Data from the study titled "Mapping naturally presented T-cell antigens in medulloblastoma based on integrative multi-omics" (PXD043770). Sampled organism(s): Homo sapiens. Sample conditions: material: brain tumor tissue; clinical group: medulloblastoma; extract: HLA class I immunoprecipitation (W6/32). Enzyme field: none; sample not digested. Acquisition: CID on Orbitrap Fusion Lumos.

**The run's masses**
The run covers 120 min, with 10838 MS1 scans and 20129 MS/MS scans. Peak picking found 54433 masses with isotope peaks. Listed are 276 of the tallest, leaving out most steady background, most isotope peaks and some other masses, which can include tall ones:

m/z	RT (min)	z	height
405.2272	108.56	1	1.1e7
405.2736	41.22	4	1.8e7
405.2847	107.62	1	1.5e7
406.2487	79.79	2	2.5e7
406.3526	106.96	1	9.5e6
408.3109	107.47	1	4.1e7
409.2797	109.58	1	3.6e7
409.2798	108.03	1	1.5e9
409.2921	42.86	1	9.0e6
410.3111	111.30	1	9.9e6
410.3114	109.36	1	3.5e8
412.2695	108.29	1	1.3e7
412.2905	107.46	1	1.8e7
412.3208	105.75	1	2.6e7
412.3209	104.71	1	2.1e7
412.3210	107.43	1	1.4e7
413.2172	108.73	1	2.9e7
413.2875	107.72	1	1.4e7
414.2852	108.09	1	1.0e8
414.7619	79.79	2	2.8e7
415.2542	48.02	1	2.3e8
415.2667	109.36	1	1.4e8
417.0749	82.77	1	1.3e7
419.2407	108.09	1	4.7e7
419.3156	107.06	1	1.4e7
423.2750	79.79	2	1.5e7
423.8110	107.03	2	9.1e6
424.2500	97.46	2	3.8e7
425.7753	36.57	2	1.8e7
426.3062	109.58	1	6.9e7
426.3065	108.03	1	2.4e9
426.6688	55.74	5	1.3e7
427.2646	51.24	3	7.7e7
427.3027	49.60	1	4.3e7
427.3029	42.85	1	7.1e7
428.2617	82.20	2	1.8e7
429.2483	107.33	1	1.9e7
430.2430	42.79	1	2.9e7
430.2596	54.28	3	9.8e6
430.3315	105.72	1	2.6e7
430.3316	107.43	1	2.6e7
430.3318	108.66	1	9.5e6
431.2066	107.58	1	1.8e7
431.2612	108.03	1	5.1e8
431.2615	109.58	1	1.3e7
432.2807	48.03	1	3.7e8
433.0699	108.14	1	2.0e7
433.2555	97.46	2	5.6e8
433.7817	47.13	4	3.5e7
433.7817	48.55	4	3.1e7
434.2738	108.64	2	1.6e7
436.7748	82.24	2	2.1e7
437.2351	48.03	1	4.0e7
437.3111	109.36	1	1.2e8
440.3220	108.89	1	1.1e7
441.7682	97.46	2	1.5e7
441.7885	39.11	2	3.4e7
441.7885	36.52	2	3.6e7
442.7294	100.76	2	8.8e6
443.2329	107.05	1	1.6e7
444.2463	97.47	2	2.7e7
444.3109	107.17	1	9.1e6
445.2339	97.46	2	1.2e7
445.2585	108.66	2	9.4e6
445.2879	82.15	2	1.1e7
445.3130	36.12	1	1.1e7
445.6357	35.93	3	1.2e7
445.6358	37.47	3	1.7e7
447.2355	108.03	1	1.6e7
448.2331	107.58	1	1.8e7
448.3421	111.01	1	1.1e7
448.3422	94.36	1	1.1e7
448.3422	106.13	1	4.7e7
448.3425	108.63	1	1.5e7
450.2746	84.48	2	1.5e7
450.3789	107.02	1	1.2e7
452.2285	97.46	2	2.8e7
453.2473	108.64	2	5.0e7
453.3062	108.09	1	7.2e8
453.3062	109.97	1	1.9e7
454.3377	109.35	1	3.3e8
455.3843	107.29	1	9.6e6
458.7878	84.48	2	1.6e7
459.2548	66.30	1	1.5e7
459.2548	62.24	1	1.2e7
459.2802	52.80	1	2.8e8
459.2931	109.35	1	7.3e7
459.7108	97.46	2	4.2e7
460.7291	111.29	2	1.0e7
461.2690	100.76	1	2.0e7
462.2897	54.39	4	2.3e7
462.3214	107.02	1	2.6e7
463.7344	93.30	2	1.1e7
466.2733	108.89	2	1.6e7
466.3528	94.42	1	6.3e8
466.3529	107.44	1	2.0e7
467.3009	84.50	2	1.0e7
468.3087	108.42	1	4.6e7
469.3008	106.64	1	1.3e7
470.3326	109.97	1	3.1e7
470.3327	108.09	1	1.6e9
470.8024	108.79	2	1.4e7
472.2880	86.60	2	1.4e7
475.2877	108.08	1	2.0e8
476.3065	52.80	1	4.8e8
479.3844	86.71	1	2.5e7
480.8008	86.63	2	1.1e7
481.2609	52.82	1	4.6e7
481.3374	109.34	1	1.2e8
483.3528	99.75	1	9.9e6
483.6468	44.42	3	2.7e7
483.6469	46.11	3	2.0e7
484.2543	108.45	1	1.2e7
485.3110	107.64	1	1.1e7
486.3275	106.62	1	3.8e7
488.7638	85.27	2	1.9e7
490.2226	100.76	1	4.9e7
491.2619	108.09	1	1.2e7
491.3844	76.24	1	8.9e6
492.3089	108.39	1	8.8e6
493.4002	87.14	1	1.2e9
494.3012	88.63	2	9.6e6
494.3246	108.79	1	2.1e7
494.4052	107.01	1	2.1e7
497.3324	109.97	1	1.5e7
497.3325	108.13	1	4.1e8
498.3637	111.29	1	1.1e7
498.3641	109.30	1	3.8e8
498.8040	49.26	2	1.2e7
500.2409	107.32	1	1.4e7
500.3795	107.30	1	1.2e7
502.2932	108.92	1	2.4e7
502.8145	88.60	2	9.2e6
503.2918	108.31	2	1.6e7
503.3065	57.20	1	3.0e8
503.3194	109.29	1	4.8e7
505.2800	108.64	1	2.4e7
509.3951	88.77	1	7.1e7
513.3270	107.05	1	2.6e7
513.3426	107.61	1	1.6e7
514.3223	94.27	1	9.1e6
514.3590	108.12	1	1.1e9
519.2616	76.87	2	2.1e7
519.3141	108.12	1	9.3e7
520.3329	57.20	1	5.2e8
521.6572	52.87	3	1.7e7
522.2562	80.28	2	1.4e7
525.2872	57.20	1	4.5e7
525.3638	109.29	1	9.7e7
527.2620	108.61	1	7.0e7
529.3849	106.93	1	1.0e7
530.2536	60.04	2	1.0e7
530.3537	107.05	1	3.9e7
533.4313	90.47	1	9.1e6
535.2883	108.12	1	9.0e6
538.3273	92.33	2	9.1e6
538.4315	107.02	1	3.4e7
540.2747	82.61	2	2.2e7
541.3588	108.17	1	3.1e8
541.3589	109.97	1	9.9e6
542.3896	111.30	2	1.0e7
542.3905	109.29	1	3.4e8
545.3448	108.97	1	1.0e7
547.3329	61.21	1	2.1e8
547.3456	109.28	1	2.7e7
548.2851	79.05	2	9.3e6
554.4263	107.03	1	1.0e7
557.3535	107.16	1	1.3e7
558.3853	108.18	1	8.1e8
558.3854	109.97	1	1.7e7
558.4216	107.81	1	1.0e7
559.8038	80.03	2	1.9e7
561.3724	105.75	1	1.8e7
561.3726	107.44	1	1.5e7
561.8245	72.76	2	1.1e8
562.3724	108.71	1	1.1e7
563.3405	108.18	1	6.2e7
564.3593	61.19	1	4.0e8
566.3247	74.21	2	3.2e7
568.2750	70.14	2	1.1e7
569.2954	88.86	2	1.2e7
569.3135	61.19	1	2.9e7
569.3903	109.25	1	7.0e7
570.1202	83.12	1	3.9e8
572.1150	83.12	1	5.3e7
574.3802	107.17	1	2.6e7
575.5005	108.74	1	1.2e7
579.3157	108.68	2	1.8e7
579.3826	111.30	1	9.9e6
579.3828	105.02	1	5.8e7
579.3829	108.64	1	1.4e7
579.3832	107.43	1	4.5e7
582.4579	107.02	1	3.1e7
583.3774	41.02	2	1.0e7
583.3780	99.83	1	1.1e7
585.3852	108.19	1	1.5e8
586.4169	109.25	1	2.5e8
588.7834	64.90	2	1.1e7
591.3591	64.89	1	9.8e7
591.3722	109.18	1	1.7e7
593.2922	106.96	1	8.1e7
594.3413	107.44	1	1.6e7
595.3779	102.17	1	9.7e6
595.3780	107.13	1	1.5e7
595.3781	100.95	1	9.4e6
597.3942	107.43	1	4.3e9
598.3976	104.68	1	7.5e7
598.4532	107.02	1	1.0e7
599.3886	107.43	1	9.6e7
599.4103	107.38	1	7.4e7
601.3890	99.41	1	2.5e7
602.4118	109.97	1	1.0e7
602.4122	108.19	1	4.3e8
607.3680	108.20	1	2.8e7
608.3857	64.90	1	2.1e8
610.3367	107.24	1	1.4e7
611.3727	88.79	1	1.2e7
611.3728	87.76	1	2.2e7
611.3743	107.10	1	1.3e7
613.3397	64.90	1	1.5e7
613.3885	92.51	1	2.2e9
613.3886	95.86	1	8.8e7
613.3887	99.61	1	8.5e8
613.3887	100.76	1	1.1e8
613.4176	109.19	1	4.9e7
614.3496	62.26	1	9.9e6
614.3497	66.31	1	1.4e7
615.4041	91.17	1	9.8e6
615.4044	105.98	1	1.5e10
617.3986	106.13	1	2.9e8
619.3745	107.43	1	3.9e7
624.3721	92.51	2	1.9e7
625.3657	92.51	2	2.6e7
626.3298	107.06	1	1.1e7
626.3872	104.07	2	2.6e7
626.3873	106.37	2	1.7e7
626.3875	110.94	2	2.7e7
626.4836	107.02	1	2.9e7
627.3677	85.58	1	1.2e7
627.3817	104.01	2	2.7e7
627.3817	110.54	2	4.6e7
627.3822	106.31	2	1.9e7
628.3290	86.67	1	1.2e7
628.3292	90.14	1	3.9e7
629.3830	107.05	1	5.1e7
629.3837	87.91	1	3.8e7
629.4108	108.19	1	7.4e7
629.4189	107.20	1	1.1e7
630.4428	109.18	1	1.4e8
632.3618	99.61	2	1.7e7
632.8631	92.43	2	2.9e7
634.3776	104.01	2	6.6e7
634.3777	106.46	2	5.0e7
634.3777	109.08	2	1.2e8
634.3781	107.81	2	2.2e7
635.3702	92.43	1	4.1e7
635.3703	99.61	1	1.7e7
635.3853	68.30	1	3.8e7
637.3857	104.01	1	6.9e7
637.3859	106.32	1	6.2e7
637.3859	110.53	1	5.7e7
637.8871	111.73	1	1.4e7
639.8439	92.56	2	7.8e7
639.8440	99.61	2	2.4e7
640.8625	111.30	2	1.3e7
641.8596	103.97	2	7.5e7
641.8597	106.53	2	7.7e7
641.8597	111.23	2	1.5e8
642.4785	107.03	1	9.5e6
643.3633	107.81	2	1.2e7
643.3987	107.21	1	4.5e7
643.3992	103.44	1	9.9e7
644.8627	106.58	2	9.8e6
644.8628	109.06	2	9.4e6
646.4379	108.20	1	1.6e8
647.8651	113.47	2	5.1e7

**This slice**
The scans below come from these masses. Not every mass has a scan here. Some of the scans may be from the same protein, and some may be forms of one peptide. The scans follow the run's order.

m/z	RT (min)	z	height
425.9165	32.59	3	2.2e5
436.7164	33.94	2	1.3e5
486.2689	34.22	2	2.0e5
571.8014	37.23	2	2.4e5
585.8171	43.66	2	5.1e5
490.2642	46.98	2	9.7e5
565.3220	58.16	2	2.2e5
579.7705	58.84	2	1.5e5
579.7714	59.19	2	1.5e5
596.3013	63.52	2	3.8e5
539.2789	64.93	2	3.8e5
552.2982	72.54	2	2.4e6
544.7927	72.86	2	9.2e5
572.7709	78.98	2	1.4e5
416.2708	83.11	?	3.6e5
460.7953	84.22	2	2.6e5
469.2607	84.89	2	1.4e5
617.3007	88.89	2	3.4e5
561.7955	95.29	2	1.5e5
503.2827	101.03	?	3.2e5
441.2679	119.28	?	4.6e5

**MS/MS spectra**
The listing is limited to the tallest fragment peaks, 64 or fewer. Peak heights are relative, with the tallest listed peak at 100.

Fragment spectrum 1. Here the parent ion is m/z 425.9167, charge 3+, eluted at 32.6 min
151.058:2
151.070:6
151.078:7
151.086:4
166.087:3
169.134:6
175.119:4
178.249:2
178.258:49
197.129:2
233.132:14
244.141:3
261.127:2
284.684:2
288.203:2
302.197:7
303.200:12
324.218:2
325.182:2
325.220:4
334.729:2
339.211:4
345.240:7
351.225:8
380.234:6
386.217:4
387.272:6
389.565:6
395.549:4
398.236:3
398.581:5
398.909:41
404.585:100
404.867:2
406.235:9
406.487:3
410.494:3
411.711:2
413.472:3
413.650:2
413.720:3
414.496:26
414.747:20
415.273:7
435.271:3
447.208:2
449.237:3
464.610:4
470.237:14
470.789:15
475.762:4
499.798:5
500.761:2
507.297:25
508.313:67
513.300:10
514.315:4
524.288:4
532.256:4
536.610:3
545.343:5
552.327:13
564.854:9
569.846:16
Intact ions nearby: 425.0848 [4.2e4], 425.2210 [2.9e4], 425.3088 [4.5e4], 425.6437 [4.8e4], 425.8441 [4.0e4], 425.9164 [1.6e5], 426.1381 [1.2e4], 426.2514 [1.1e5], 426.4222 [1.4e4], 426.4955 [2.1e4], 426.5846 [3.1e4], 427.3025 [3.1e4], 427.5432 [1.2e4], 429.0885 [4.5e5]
Proposed sequence: M(+15.99)IWKRSAVLR (very strong, 99%)
Peak identities: 175.119 = y_1, 197.129 = b_2-CH4SO, 233.132 = a_2, 261.127 = b_2, 288.203 = y_2, 339.211 = y_8+++, 351.225 = y_6++, 387.272 = y_3, 404.585 = precursor-CH4SO+++, 415.273 = y_7++, 447.208 = b_3, 499.798 = y_8-NH3++, 508.313 = y_8++, 545.343 = y_5, 564.854 = y_9++

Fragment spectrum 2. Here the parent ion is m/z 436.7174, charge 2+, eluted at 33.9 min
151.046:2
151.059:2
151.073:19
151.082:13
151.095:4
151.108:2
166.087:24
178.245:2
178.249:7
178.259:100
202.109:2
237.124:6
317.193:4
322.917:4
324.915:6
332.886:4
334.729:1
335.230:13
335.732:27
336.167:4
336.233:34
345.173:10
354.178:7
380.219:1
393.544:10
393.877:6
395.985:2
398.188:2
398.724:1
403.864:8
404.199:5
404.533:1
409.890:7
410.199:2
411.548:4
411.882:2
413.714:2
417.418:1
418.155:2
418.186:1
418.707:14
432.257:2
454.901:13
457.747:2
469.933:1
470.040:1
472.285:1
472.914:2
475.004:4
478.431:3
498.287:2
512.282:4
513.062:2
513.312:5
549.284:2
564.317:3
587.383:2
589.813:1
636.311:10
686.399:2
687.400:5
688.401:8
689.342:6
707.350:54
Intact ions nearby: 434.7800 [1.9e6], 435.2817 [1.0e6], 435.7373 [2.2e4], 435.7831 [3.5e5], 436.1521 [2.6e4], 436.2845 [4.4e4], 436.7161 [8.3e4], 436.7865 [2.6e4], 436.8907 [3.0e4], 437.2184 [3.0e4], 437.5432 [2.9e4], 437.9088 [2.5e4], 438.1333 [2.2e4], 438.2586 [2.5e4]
Proposed sequence: LHSNPSAF (weak, 40%) or LHGPSGSAF (very weak, 20%) or anything else (weak, 40%)
More than one peptide fits the precursor and some of the fragments.
Peak identities (first sequence): 166.087 = y_1, 237.124 = y_2, 345.173 = b_7-H2O++, 354.178 = b_7++, 549.284 = b_5, 636.311 = b_6, 689.342 = b_7-H2O, 707.350 = b_7

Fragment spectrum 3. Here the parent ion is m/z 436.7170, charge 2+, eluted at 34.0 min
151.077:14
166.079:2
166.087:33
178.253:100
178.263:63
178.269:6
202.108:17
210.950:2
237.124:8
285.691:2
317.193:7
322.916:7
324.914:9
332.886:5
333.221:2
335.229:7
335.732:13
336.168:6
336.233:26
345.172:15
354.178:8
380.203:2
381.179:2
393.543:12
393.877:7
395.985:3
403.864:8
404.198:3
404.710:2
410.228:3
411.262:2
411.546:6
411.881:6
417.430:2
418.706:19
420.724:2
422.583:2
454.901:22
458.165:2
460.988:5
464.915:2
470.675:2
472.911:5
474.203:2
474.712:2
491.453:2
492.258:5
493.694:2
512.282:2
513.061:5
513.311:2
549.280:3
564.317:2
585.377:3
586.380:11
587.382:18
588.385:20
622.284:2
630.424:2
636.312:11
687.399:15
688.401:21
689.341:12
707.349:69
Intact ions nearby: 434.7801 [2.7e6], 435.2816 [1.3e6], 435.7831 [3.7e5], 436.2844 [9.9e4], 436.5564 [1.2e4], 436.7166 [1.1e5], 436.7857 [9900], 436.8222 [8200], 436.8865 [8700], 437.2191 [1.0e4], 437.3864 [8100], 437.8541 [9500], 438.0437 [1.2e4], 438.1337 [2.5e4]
Proposed sequence: LHGPSGSAF (strong, 95%)
Peak identities: 166.087 = y_1, 237.124 = y_2, 345.172 = b_8-H2O++, 354.178 = b_8++, 381.179 = y_4, 492.258 = b_5, 549.280 = b_6, 622.284 = y_7, 636.312 = b_7, 689.341 = b_8-H2O, 707.349 = b_8

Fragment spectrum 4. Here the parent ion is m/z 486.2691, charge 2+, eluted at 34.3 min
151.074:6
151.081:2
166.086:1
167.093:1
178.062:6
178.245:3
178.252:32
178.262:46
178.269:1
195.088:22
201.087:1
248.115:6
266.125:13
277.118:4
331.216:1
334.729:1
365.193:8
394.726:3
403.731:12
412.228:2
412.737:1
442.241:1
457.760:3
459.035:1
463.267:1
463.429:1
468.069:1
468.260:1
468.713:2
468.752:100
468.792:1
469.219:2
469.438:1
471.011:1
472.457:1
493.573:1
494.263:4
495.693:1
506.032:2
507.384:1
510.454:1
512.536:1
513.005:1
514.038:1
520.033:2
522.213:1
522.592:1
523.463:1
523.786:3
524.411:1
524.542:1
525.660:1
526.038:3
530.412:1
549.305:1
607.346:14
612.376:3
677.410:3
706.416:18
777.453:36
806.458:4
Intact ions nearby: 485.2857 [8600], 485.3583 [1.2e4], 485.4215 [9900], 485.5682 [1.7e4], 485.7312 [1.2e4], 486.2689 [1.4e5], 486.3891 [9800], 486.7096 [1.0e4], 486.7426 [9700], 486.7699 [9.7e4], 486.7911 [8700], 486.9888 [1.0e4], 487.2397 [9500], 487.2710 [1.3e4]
Proposed sequence: GHAVLKAEF (very strong, 99%)
Peak identities: 166.086 = y_1, 167.093 = a_2, 195.088 = b_2, 248.115 = b_3-H2O, 266.125 = b_3, 277.118 = y_2-H2O, 365.193 = b_4, 394.726 = b_8-H2O++, 403.731 = b_8++, 457.760 = y_8++, 494.263 = y_4, 607.346 = y_5, 677.410 = b_7, 706.416 = y_6, 777.453 = y_7, 806.458 = b_8

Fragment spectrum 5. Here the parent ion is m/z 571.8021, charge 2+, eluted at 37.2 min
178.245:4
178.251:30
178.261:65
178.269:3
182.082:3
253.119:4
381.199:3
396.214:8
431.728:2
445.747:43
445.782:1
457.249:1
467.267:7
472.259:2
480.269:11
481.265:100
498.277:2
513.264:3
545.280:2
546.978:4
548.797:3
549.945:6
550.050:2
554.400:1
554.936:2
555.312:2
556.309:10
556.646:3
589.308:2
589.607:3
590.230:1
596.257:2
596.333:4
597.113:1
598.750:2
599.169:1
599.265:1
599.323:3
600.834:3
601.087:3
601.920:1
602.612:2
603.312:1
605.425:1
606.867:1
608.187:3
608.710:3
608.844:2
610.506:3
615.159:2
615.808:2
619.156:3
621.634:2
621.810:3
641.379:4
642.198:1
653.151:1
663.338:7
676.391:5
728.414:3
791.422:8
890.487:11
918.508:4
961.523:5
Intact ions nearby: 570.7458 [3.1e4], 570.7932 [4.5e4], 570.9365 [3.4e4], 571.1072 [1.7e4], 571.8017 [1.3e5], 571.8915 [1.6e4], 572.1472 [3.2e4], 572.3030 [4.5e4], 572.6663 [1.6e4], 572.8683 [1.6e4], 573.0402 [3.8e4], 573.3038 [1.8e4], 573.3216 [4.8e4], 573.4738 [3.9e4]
Proposed sequence: SHRVPVDVAY (very strong, 99%)
Peak identities: 182.082 = y_1, 253.119 = y_2, 381.199 = b_3, 396.214 = b_7++, 445.747 = b_8++, 472.259 = b_9-H2O++, 480.269 = b_4, 481.265 = b_9++, 663.338 = y_6, 676.391 = b_6, 791.422 = b_7, 890.487 = b_8, 918.508 = y_8, 961.523 = b_9

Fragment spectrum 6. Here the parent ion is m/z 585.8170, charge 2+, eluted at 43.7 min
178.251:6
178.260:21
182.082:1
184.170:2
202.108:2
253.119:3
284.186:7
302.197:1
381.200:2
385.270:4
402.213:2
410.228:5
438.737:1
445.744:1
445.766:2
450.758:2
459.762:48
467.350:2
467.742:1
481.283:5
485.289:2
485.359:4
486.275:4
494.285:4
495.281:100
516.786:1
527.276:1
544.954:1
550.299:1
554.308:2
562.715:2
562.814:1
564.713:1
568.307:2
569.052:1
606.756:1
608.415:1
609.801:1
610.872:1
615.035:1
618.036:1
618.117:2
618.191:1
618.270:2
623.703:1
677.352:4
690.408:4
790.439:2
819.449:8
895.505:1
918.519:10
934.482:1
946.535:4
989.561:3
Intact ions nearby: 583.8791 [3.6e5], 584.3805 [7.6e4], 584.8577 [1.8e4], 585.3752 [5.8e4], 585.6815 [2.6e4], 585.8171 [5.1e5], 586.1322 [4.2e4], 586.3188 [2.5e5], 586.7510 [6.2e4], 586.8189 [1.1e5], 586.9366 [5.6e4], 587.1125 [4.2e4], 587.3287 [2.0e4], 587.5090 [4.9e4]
Proposed sequence: SHRLPVEVAY (very strong, 99%)
Peak identities: 182.082 = y_1, 253.119 = y_2, 381.200 = b_3, 410.228 = b_7++, 450.758 = b_8-H2O++, 459.762 = b_8++, 486.275 = b_9-H2O++, 494.285 = b_4, 495.281 = b_9++, 677.352 = y_6, 690.408 = b_6, 790.439 = y_7, 819.449 = b_7, 918.519 = b_8, 946.535 = y_8, 989.561 = b_9

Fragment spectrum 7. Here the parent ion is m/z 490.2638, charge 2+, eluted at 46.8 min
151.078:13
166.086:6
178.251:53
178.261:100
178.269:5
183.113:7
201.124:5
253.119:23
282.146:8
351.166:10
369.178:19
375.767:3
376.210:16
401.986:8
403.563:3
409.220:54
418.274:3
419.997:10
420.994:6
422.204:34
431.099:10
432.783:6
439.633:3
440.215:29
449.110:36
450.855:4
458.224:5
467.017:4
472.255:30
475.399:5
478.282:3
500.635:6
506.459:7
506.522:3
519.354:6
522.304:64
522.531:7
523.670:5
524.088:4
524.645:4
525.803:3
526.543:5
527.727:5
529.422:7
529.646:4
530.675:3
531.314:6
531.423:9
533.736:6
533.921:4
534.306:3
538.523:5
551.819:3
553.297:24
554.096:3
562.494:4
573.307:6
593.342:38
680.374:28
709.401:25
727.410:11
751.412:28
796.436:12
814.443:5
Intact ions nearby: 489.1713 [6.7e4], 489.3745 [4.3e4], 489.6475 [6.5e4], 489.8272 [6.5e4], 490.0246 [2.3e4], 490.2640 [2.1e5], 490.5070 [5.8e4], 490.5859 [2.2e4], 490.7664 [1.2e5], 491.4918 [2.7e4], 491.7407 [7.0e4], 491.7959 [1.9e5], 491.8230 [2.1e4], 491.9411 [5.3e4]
Proposed sequence: EVASALRSF (very strong, 99%)
Peak identities: 166.086 = y_1, 201.124 = a_2, 253.119 = y_2, 282.146 = b_3-H2O, 369.178 = b_4-H2O, 376.210 = y_7++, 409.220 = y_3, 440.215 = b_5-H2O, 458.224 = b_5, 522.304 = y_4, 553.297 = b_6-H2O, 593.342 = y_5, 680.374 = y_6, 709.401 = b_7-H2O, 727.410 = b_7, 751.412 = y_7, 796.436 = b_8-H2O, 814.443 = b_8

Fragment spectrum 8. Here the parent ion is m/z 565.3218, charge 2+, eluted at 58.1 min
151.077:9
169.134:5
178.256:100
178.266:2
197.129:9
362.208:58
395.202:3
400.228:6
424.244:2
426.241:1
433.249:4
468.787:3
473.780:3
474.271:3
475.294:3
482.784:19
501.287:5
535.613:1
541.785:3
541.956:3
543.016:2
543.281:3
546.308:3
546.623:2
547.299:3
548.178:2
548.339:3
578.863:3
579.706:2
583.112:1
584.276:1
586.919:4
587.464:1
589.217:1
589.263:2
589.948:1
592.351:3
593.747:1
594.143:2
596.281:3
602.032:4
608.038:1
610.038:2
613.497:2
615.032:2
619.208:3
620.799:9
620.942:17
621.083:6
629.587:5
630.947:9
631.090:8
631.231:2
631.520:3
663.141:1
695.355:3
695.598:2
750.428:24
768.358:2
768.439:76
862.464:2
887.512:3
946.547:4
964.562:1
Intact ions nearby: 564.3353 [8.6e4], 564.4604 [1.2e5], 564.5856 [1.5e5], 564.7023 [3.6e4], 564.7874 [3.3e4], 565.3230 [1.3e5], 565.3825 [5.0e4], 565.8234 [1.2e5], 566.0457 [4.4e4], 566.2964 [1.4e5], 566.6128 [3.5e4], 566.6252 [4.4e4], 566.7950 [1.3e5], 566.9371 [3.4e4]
Proposed sequence: EIRQQIPVF (very strong, 99%)
Peak identities: 169.134 = PV-CO internal, 197.129 = PV internal, 362.208 = y_3, 424.244 = b_7-H2O++, 433.249 = b_7++, 473.780 = b_8-H2O++, 474.271 = b_8-NH3++, 475.294 = y_4, 482.784 = b_8++, 750.428 = b_6-H2O, 768.439 = b_6, 887.512 = y_7, 946.547 = b_8-H2O, 964.562 = b_8

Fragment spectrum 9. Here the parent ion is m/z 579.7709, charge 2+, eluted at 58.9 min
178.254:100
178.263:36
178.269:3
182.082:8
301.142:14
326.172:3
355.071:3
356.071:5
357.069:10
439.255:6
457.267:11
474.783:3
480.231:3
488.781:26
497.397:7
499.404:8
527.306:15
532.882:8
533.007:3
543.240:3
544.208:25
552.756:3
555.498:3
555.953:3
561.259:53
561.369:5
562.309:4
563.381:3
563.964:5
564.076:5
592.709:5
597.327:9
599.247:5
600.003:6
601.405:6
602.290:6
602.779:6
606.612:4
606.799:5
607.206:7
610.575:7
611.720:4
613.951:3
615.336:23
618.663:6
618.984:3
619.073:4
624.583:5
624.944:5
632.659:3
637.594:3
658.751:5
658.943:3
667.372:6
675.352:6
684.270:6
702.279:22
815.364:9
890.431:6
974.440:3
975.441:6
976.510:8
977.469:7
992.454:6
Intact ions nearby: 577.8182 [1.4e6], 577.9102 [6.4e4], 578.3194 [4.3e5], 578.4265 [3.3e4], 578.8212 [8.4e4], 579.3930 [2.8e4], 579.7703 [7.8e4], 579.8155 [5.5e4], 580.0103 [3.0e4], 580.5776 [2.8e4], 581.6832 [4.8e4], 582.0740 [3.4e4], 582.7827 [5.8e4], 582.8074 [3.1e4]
Proposed sequence: ETLLGTM(+15.99)QSY (very strong, 99%)
Peak identities: 182.082 = y_1, 326.172 = b_3-H2O, 439.255 = b_4-H2O, 457.267 = b_4, 544.208 = y_4, 597.327 = b_6-H2O, 615.336 = b_6, 684.270 = y_6-H2O, 702.279 = y_6, 815.364 = y_7, 890.431 = b_8, 977.469 = b_9

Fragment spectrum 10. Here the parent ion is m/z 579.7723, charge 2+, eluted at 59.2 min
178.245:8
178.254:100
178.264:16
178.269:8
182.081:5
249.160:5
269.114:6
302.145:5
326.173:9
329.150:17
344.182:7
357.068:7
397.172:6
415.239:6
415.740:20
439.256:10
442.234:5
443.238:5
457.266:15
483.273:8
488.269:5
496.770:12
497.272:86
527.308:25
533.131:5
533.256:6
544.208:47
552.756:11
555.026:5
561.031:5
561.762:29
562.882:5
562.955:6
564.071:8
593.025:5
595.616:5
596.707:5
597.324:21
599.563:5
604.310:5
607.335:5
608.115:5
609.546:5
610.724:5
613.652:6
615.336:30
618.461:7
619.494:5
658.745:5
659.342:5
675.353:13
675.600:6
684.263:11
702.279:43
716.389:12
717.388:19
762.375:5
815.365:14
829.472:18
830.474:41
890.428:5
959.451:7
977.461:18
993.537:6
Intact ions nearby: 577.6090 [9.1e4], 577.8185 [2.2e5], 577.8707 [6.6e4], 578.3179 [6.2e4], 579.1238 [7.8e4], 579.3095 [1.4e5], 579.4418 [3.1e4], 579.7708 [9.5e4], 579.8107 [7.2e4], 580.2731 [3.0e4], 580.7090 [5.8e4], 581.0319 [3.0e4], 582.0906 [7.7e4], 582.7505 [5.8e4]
The same precursor as scan 9 and at about the same time. Shared peaks include that scan's b_4, b_6, b_8, b_9, y_1, y_4, y_6 and y_7.
Proposed sequence: ETLLGTM(+15.99)QSY (very strong, 99%)
Peak identities: 182.081 = y_1, 269.114 = y_2, 326.173 = b_3-H2O, 344.182 = b_3, 397.172 = y_3, 439.256 = b_4-H2O, 457.266 = b_4, 544.208 = y_4, 597.324 = b_6-H2O, 615.336 = b_6, 684.263 = y_6-H2O, 702.279 = y_6, 762.375 = b_7, 815.365 = y_7, 890.428 = b_8, 959.451 = b_9-H2O, 977.461 = b_9

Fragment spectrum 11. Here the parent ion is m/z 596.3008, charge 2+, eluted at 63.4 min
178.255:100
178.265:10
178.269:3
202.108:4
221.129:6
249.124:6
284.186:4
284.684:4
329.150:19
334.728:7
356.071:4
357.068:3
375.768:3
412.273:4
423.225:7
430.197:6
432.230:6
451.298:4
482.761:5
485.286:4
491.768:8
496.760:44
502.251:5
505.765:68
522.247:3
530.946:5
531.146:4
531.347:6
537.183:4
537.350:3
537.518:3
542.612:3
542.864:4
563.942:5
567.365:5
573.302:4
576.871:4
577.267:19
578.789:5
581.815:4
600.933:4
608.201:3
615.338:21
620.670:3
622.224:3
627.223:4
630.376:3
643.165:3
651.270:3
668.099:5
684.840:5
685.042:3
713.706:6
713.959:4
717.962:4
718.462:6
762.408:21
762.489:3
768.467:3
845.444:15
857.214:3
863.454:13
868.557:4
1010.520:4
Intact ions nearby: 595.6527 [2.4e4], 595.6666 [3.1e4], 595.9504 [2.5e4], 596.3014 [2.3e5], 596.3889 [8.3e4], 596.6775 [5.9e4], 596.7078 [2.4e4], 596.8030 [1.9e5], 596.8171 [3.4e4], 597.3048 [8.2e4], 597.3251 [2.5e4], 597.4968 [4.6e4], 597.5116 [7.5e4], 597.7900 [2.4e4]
Proposed sequence: NHHLLFTFY (very strong, 99%)
Peak identities: 221.129 = FT-CO internal, 249.124 = FT internal, 329.150 = y_2, 423.225 = b_7-H2O++, 430.197 = y_3, 432.230 = b_7++, 496.760 = b_8-H2O++, 502.251 = b_4, 505.765 = b_8++, 577.267 = y_4, 615.338 = b_5, 762.408 = b_6, 845.444 = b_7-H2O, 863.454 = b_7, 1010.520 = b_8

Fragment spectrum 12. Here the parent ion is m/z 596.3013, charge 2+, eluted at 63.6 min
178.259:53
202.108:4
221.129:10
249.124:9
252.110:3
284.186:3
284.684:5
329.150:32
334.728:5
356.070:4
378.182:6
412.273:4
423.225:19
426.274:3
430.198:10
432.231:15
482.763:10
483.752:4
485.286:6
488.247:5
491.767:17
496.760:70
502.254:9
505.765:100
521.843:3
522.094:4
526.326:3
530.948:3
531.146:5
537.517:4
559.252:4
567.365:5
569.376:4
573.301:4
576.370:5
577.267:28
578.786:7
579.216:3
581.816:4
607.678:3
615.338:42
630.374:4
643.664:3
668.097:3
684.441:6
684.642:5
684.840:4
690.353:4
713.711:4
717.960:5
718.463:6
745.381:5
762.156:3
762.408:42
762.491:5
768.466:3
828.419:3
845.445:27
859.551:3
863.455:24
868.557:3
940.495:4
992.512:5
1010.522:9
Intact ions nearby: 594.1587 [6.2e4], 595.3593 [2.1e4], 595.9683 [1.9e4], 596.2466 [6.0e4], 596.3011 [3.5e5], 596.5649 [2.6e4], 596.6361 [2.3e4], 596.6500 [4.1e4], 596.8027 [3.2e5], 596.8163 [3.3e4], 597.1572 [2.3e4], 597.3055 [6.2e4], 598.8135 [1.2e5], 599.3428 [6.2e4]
Same precursor as scan 11 and at about the same time. Shared peaks include that scan's b_6, b_7, b_7++, b_8, b_8++, y_2, y_3 and y_4.
Proposed sequence: NHHLLFTFY (very strong, 99%)
Peak identities: 221.129 = FT-CO internal, 249.124 = FT internal, 252.110 = b_2, 329.150 = y_2, 423.225 = b_7-H2O++, 430.198 = y_3, 432.231 = b_7++, 496.760 = b_8-H2O++, 502.254 = b_4, 505.765 = b_8++, 559.252 = y_4-H2O, 577.267 = y_4, 615.338 = b_5, 690.353 = y_5, 745.381 = b_6-NH3, 762.408 = b_6, 845.445 = b_7-H2O, 863.455 = b_7, 940.495 = y_7, 992.512 = b_8-H2O, 1010.522 = b_8

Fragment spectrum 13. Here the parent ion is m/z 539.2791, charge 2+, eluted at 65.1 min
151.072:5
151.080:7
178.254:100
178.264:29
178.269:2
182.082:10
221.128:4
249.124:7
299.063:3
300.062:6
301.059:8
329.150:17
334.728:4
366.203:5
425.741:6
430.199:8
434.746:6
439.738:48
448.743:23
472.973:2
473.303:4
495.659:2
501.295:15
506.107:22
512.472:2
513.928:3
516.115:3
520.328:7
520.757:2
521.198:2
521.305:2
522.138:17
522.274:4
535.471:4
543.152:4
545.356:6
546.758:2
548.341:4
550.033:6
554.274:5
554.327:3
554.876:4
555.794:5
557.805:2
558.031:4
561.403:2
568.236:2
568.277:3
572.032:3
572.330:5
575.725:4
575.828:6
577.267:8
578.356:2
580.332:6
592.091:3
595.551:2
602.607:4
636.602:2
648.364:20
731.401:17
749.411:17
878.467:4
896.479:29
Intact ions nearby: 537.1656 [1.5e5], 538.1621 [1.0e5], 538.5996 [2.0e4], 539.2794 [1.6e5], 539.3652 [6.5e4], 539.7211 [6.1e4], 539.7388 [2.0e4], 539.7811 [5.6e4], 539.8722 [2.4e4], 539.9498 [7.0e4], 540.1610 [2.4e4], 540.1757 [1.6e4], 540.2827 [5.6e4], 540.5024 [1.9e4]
Compared with scan 11, this peptide measures about 114.04 Da lighter. Recurring here: that scan's y_2, y_3 and y_4. Moved by the same mass, divided by the ion's charge: that scan's b_5 to 501.295 (b_4 here), b_6 to 648.364 (b_5 here), b_7 to 749.411 (b_6 here), b_8 to 896.479 (b_7 here), b_8++ to 448.743 (b_7++ here).
Proposed sequence: HHLLFTFY (very strong, 98%)
Peak identities: 182.082 = y_1, 329.150 = y_2, 366.203 = b_6-H2O++, 430.199 = y_3, 439.738 = b_7-H2O++, 448.743 = b_7++, 473.303 = a_4, 501.295 = b_4, 577.267 = y_4, 648.364 = b_5, 731.401 = b_6-H2O, 749.411 = b_6, 878.467 = b_7-H2O, 896.479 = b_7

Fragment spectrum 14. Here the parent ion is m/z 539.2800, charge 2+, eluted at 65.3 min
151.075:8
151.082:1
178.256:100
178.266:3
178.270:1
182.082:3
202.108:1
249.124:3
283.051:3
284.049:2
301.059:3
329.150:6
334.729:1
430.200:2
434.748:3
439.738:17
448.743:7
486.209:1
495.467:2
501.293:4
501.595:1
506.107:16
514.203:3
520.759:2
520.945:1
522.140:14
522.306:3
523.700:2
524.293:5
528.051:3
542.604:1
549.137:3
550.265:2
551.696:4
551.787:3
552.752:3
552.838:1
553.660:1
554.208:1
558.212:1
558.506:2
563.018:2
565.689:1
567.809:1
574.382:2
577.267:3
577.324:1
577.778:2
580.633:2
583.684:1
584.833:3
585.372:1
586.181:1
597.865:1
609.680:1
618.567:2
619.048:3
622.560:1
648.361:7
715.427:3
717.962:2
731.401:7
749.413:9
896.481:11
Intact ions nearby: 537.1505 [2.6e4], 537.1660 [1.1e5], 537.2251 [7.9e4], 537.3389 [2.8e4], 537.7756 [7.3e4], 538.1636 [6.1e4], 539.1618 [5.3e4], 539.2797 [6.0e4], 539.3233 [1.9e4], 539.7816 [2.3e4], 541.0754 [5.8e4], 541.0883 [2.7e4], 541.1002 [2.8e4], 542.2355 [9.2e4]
The same precursor as scan 13 and at about the same time. Recurring here: scan 13's b_5, b_6, b_7, b_7++, y_1, y_2, y_3 and y_4.
Proposed sequence: HHLLFTFY (strong, 95%)
Peak identities: 182.082 = y_1, 329.150 = y_2, 430.200 = y_3, 439.738 = b_7-H2O++, 448.743 = b_7++, 501.293 = b_4, 577.267 = y_4, 648.361 = b_5, 731.401 = b_6-H2O, 749.413 = b_6, 896.481 = b_7

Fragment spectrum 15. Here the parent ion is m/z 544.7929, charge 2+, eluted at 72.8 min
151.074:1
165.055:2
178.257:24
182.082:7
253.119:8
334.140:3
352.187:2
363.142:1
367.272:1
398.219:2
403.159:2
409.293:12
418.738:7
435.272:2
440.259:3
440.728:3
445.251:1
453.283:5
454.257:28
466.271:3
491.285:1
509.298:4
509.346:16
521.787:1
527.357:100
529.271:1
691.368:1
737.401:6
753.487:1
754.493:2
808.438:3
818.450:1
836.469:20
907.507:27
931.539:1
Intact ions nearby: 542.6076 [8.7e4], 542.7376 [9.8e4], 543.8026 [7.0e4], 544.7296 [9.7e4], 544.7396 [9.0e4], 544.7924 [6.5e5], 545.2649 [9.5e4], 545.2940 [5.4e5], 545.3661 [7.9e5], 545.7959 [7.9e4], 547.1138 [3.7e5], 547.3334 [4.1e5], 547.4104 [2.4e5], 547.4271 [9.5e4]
Proposed sequence: FHLPLEVAY (very strong, 99%)
Peak identities: 182.082 = y_1, 253.119 = y_2, 352.187 = y_3, 398.219 = b_3, 418.738 = b_7++, 445.251 = b_8-H2O++, 454.257 = b_8++, 691.368 = y_6, 737.401 = b_6, 836.469 = b_7, 907.507 = b_8

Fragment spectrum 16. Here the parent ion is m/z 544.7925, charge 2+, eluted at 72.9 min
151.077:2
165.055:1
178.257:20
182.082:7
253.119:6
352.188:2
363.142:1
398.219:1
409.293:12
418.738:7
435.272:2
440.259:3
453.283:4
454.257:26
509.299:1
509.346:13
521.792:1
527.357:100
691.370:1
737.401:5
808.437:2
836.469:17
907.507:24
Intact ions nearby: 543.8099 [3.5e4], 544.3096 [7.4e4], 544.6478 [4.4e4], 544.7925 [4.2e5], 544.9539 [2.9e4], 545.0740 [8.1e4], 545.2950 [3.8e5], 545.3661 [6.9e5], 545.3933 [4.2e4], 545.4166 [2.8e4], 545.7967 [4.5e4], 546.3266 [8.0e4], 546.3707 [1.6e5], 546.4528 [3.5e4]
The same precursor as scan 15 and at about the same time. Shared peaks include scan 15's b_7, b_7++, b_8, b_8++, y_1, y_2, y_3 and y_6.
Proposed sequence: FHLPLEVAY (very strong, 99%)
Peak identities: 182.082 = y_1, 253.119 = y_2, 352.188 = y_3, 398.219 = b_3, 418.738 = b_7++, 454.257 = b_8++, 691.370 = y_6, 737.401 = b_6, 836.469 = b_7, 907.507 = b_8

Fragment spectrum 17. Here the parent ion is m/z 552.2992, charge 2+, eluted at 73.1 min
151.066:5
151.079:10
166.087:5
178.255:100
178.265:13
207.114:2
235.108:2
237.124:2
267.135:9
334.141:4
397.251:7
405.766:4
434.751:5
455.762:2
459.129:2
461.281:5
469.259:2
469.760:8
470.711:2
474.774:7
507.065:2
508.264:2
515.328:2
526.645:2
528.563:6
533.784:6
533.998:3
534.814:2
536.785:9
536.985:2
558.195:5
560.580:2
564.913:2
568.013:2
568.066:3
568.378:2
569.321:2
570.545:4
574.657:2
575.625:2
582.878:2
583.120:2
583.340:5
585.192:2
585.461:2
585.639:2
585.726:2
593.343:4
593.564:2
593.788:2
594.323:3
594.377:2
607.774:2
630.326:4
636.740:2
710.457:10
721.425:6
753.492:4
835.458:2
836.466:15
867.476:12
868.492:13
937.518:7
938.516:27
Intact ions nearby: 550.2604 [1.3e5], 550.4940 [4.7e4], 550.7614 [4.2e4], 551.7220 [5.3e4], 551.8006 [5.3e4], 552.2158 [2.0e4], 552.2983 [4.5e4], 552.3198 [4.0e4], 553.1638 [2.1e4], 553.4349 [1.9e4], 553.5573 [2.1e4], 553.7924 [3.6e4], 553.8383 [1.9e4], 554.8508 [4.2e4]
Proposed sequence: unassigned

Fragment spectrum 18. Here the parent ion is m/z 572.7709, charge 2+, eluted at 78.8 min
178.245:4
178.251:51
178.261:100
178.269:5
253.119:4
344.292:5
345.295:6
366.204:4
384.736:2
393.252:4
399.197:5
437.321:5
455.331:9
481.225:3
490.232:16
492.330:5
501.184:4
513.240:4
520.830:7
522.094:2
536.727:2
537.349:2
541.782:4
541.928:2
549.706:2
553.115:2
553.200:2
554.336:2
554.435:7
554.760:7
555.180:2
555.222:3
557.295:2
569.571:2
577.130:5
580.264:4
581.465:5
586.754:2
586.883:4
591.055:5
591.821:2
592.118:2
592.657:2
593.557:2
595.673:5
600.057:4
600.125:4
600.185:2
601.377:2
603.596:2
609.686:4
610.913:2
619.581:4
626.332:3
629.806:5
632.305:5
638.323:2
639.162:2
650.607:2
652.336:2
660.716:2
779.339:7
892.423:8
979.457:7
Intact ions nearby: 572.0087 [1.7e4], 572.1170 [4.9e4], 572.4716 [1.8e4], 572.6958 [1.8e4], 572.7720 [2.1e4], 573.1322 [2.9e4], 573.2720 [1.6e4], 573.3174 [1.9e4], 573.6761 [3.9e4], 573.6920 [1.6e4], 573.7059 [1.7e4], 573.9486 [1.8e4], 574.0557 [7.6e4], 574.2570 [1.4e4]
Proposed sequence: QVQEFM(+15.99)LSF (strong, 90%)
Peak identities: 253.119 = y_2, 366.204 = y_3, 513.240 = y_4, 632.305 = b_5, 779.339 = b_6, 892.423 = b_7, 979.457 = b_8

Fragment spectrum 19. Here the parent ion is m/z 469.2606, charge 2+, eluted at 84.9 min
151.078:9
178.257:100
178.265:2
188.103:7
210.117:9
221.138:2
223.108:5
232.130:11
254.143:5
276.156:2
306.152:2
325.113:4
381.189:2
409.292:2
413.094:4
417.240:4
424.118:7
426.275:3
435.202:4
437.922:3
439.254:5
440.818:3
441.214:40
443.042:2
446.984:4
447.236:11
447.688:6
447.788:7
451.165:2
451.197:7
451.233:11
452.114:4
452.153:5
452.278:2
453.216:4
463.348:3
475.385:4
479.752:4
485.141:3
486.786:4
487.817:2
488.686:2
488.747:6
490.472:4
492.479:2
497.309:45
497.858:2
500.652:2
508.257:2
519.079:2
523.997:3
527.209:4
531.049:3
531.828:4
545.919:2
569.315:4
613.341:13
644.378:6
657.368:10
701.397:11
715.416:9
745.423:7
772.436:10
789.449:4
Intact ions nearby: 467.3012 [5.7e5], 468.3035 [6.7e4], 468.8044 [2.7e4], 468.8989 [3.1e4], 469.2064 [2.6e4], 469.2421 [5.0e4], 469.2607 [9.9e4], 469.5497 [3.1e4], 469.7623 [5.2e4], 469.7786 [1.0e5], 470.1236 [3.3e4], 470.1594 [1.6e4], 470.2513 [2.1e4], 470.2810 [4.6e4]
Proposed sequence: QVVGIFAGF (strong, 90%)
Peak identities: 223.108 = y_2, 441.214 = y_4, 497.309 = b_5, 644.378 = b_6, 715.416 = b_7, 772.436 = b_8

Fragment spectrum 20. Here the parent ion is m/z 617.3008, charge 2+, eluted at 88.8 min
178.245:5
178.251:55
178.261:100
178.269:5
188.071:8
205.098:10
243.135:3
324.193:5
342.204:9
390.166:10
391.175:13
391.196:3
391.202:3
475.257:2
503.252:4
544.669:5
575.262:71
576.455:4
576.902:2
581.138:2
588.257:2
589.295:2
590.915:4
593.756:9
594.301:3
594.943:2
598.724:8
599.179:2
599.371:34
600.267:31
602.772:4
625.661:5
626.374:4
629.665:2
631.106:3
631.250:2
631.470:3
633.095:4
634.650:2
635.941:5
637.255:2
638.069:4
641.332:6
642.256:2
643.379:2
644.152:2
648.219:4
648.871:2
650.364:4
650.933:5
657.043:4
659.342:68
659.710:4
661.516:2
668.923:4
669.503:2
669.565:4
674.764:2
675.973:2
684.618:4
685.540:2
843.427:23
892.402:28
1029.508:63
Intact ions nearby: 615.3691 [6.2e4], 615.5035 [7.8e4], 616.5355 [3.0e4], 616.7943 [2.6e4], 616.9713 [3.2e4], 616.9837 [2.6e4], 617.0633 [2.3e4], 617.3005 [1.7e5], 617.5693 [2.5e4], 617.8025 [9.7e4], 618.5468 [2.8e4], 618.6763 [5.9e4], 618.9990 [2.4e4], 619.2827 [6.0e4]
Proposed sequence: EIVGPYPSWW (very strong, 99%)
Peak identities: 205.098 = y_1, 243.135 = b_2, 324.193 = b_3-H2O, 342.204 = b_3, 391.175 = y_2, 575.262 = y_4, 641.332 = b_6-H2O, 659.342 = b_6, 843.427 = b_8, 892.402 = y_7, 1029.508 = b_9

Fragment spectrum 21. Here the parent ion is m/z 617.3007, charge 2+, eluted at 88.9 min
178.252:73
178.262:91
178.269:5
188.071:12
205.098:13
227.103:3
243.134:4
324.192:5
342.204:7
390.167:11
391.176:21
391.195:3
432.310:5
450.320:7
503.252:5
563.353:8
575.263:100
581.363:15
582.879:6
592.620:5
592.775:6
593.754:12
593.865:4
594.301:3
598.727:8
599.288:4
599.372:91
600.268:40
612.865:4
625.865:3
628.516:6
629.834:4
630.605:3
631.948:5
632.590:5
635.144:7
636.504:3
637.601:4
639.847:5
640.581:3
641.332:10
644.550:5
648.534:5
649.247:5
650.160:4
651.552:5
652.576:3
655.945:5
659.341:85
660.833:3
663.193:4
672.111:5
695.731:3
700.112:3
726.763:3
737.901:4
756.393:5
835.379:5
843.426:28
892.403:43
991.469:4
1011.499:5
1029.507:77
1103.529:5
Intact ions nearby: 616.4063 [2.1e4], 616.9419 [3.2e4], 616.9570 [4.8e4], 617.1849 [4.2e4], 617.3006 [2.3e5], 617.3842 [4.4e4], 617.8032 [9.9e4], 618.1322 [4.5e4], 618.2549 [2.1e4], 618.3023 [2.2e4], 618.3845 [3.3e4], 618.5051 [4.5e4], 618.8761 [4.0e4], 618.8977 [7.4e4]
Same precursor as scan 20 and at about the same time. The peaks in common include that scan's b_3, b_6, b_8, b_9, y_1, y_2, y_4 and y_7.
Proposed sequence: EIVGPYPSWW (very strong, 99%)
Peak identities: 205.098 = y_1, 243.134 = b_2, 324.192 = b_3-H2O, 342.204 = b_3, 391.176 = y_2, 575.263 = y_4, 641.332 = b_6-H2O, 659.341 = b_6, 756.393 = b_7, 835.379 = y_6, 843.426 = b_8, 892.403 = y_7, 991.469 = y_8, 1011.499 = b_9-H2O, 1029.507 = b_9

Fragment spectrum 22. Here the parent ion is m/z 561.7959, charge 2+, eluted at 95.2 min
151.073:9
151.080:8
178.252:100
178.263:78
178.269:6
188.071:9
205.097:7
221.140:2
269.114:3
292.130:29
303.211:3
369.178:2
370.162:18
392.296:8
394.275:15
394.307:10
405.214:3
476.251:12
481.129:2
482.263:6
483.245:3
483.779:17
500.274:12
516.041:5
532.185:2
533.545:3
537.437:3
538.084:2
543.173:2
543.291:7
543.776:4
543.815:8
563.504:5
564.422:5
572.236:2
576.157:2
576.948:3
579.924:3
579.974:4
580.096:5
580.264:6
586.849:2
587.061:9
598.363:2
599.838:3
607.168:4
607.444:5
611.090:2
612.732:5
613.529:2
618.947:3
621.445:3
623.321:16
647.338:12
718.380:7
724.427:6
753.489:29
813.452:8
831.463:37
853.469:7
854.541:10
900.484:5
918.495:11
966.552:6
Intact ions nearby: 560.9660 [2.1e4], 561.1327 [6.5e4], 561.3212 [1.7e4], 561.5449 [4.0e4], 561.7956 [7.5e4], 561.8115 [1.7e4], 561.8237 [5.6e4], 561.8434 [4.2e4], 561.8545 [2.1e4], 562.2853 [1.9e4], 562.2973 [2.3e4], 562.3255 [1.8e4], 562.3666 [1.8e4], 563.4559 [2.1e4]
Proposed sequence: EVGTIFALSW (very strong, 99%)
Peak identities: 205.097 = y_1, 292.130 = y_2, 369.178 = b_4-H2O, 405.214 = y_3, 476.251 = y_4, 482.263 = b_5-H2O, 500.274 = b_5, 623.321 = y_5, 647.338 = b_6, 718.380 = b_7, 813.452 = b_8-H2O, 831.463 = b_8, 900.484 = b_9-H2O, 918.495 = b_9
Likely co-fragmented peptide: GVIEKLLTSY, charge 2, m/z 561.82; its peaks: 269.114 = y_2, 370.162 = y_3, 483.245 = y_4, 724.427 = y_6, 753.489 = b_7, 853.469 = y_7, 854.541 = b_8, 966.552 = y_8

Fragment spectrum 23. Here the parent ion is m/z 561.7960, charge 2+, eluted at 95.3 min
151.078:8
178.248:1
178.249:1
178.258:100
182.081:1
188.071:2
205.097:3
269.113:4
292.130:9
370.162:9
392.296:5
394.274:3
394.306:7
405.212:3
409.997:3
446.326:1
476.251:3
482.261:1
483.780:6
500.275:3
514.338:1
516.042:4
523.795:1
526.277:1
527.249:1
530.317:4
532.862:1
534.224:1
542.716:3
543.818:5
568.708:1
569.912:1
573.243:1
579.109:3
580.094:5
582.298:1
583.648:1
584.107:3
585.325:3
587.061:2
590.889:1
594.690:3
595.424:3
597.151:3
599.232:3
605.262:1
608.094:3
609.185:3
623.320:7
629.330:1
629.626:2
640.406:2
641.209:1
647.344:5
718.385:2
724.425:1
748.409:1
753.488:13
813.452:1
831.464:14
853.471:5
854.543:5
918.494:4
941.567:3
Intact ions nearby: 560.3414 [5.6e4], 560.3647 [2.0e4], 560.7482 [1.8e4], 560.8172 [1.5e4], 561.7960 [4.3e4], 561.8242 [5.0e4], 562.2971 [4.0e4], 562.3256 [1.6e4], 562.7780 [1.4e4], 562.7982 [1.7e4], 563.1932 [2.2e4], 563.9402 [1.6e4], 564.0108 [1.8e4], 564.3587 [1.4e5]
The same precursor as scan 22 and at about the same time. Recurring here: that scan's b_7, b_8, b_9, y_1, y_2, y_3, y_4 and y_5.
Proposed sequence: EVGTIFALSW (very strong, 99%)
Peak identities: 205.097 = y_1, 292.130 = y_2, 405.212 = y_3, 476.251 = y_4, 482.261 = b_5-H2O, 500.275 = b_5, 623.320 = y_5, 629.330 = b_6-H2O, 647.344 = b_6, 718.385 = b_7, 813.452 = b_8-H2O, 831.464 = b_8, 918.494 = b_9
Likely co-fragmented peptide: GVIEKLLTSY, charge 2, m/z 561.82; its peaks: 182.081 = y_1, 269.113 = y_2, 370.162 = y_3, 640.406 = b_6, 724.425 = y_6, 753.488 = b_7, 853.471 = y_7, 941.567 = b_9

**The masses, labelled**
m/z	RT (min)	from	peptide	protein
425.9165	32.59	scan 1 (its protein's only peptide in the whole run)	M(+15.99)IWKRSAVLR	CADM2 (rests on one peptide)
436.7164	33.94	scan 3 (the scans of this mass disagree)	LHGPSGSAF	ITGA3
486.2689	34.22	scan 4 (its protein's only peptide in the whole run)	GHAVLKAEF	CUL4A (rests on one peptide)
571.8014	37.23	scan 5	SHRVPVDVAY	PLEC (or a close relative)
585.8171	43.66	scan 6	SHRLPVEVAY	PLEC
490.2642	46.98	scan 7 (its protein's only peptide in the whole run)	EVASALRSF	ATG9A (rests on one peptide)
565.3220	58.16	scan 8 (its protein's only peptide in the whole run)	EIRQQIPVF	NIT2 (rests on one peptide)
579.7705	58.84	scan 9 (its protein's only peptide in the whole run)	ETLLGTM(+15.99)QSY	PPRC1 (rests on one peptide)
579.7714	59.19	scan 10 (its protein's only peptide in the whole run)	ETLLGTM(+15.99)QSY	PPRC1 (rests on one peptide)
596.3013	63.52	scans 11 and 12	NHHLLFTFY	DOCK6 (or a close relative)
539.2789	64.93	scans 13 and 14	HHLLFTFY	DOCK6 (or a close relative)
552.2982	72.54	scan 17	unknown	-
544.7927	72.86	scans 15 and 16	FHLPLEVAY	PLEC
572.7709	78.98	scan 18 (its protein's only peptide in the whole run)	QVQEFM(+15.99)LSF	PLCG1 (rests on one peptide)
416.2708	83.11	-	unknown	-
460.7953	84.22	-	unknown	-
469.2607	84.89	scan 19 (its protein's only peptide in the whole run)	QVVGIFAGF	RNF144A (rests on one peptide)
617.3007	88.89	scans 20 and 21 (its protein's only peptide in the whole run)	EIVGPYPSWW	CERS6 (rests on one peptide)
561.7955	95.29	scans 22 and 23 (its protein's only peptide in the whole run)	EVGTIFALSW	TBC1D20 (rests on one peptide)
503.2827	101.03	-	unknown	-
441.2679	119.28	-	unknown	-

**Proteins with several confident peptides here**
- Scans 5, 6, 15 and 16: 3 peptides of Plectin (PLEC, Q15149). These scans cover residues 2958-2967, 3953-3961 and 4195-4204 of its 4684 residues. 1 of the peptides could also come from a close relative.
- Scans 11, 12, 13 and 14: 2 peptides of Dedicator of cytokinesis protein 6 (DOCK6, Q96HP0). These scans cover residues 630-638 of its 2047 residues. Each could also come from a close relative.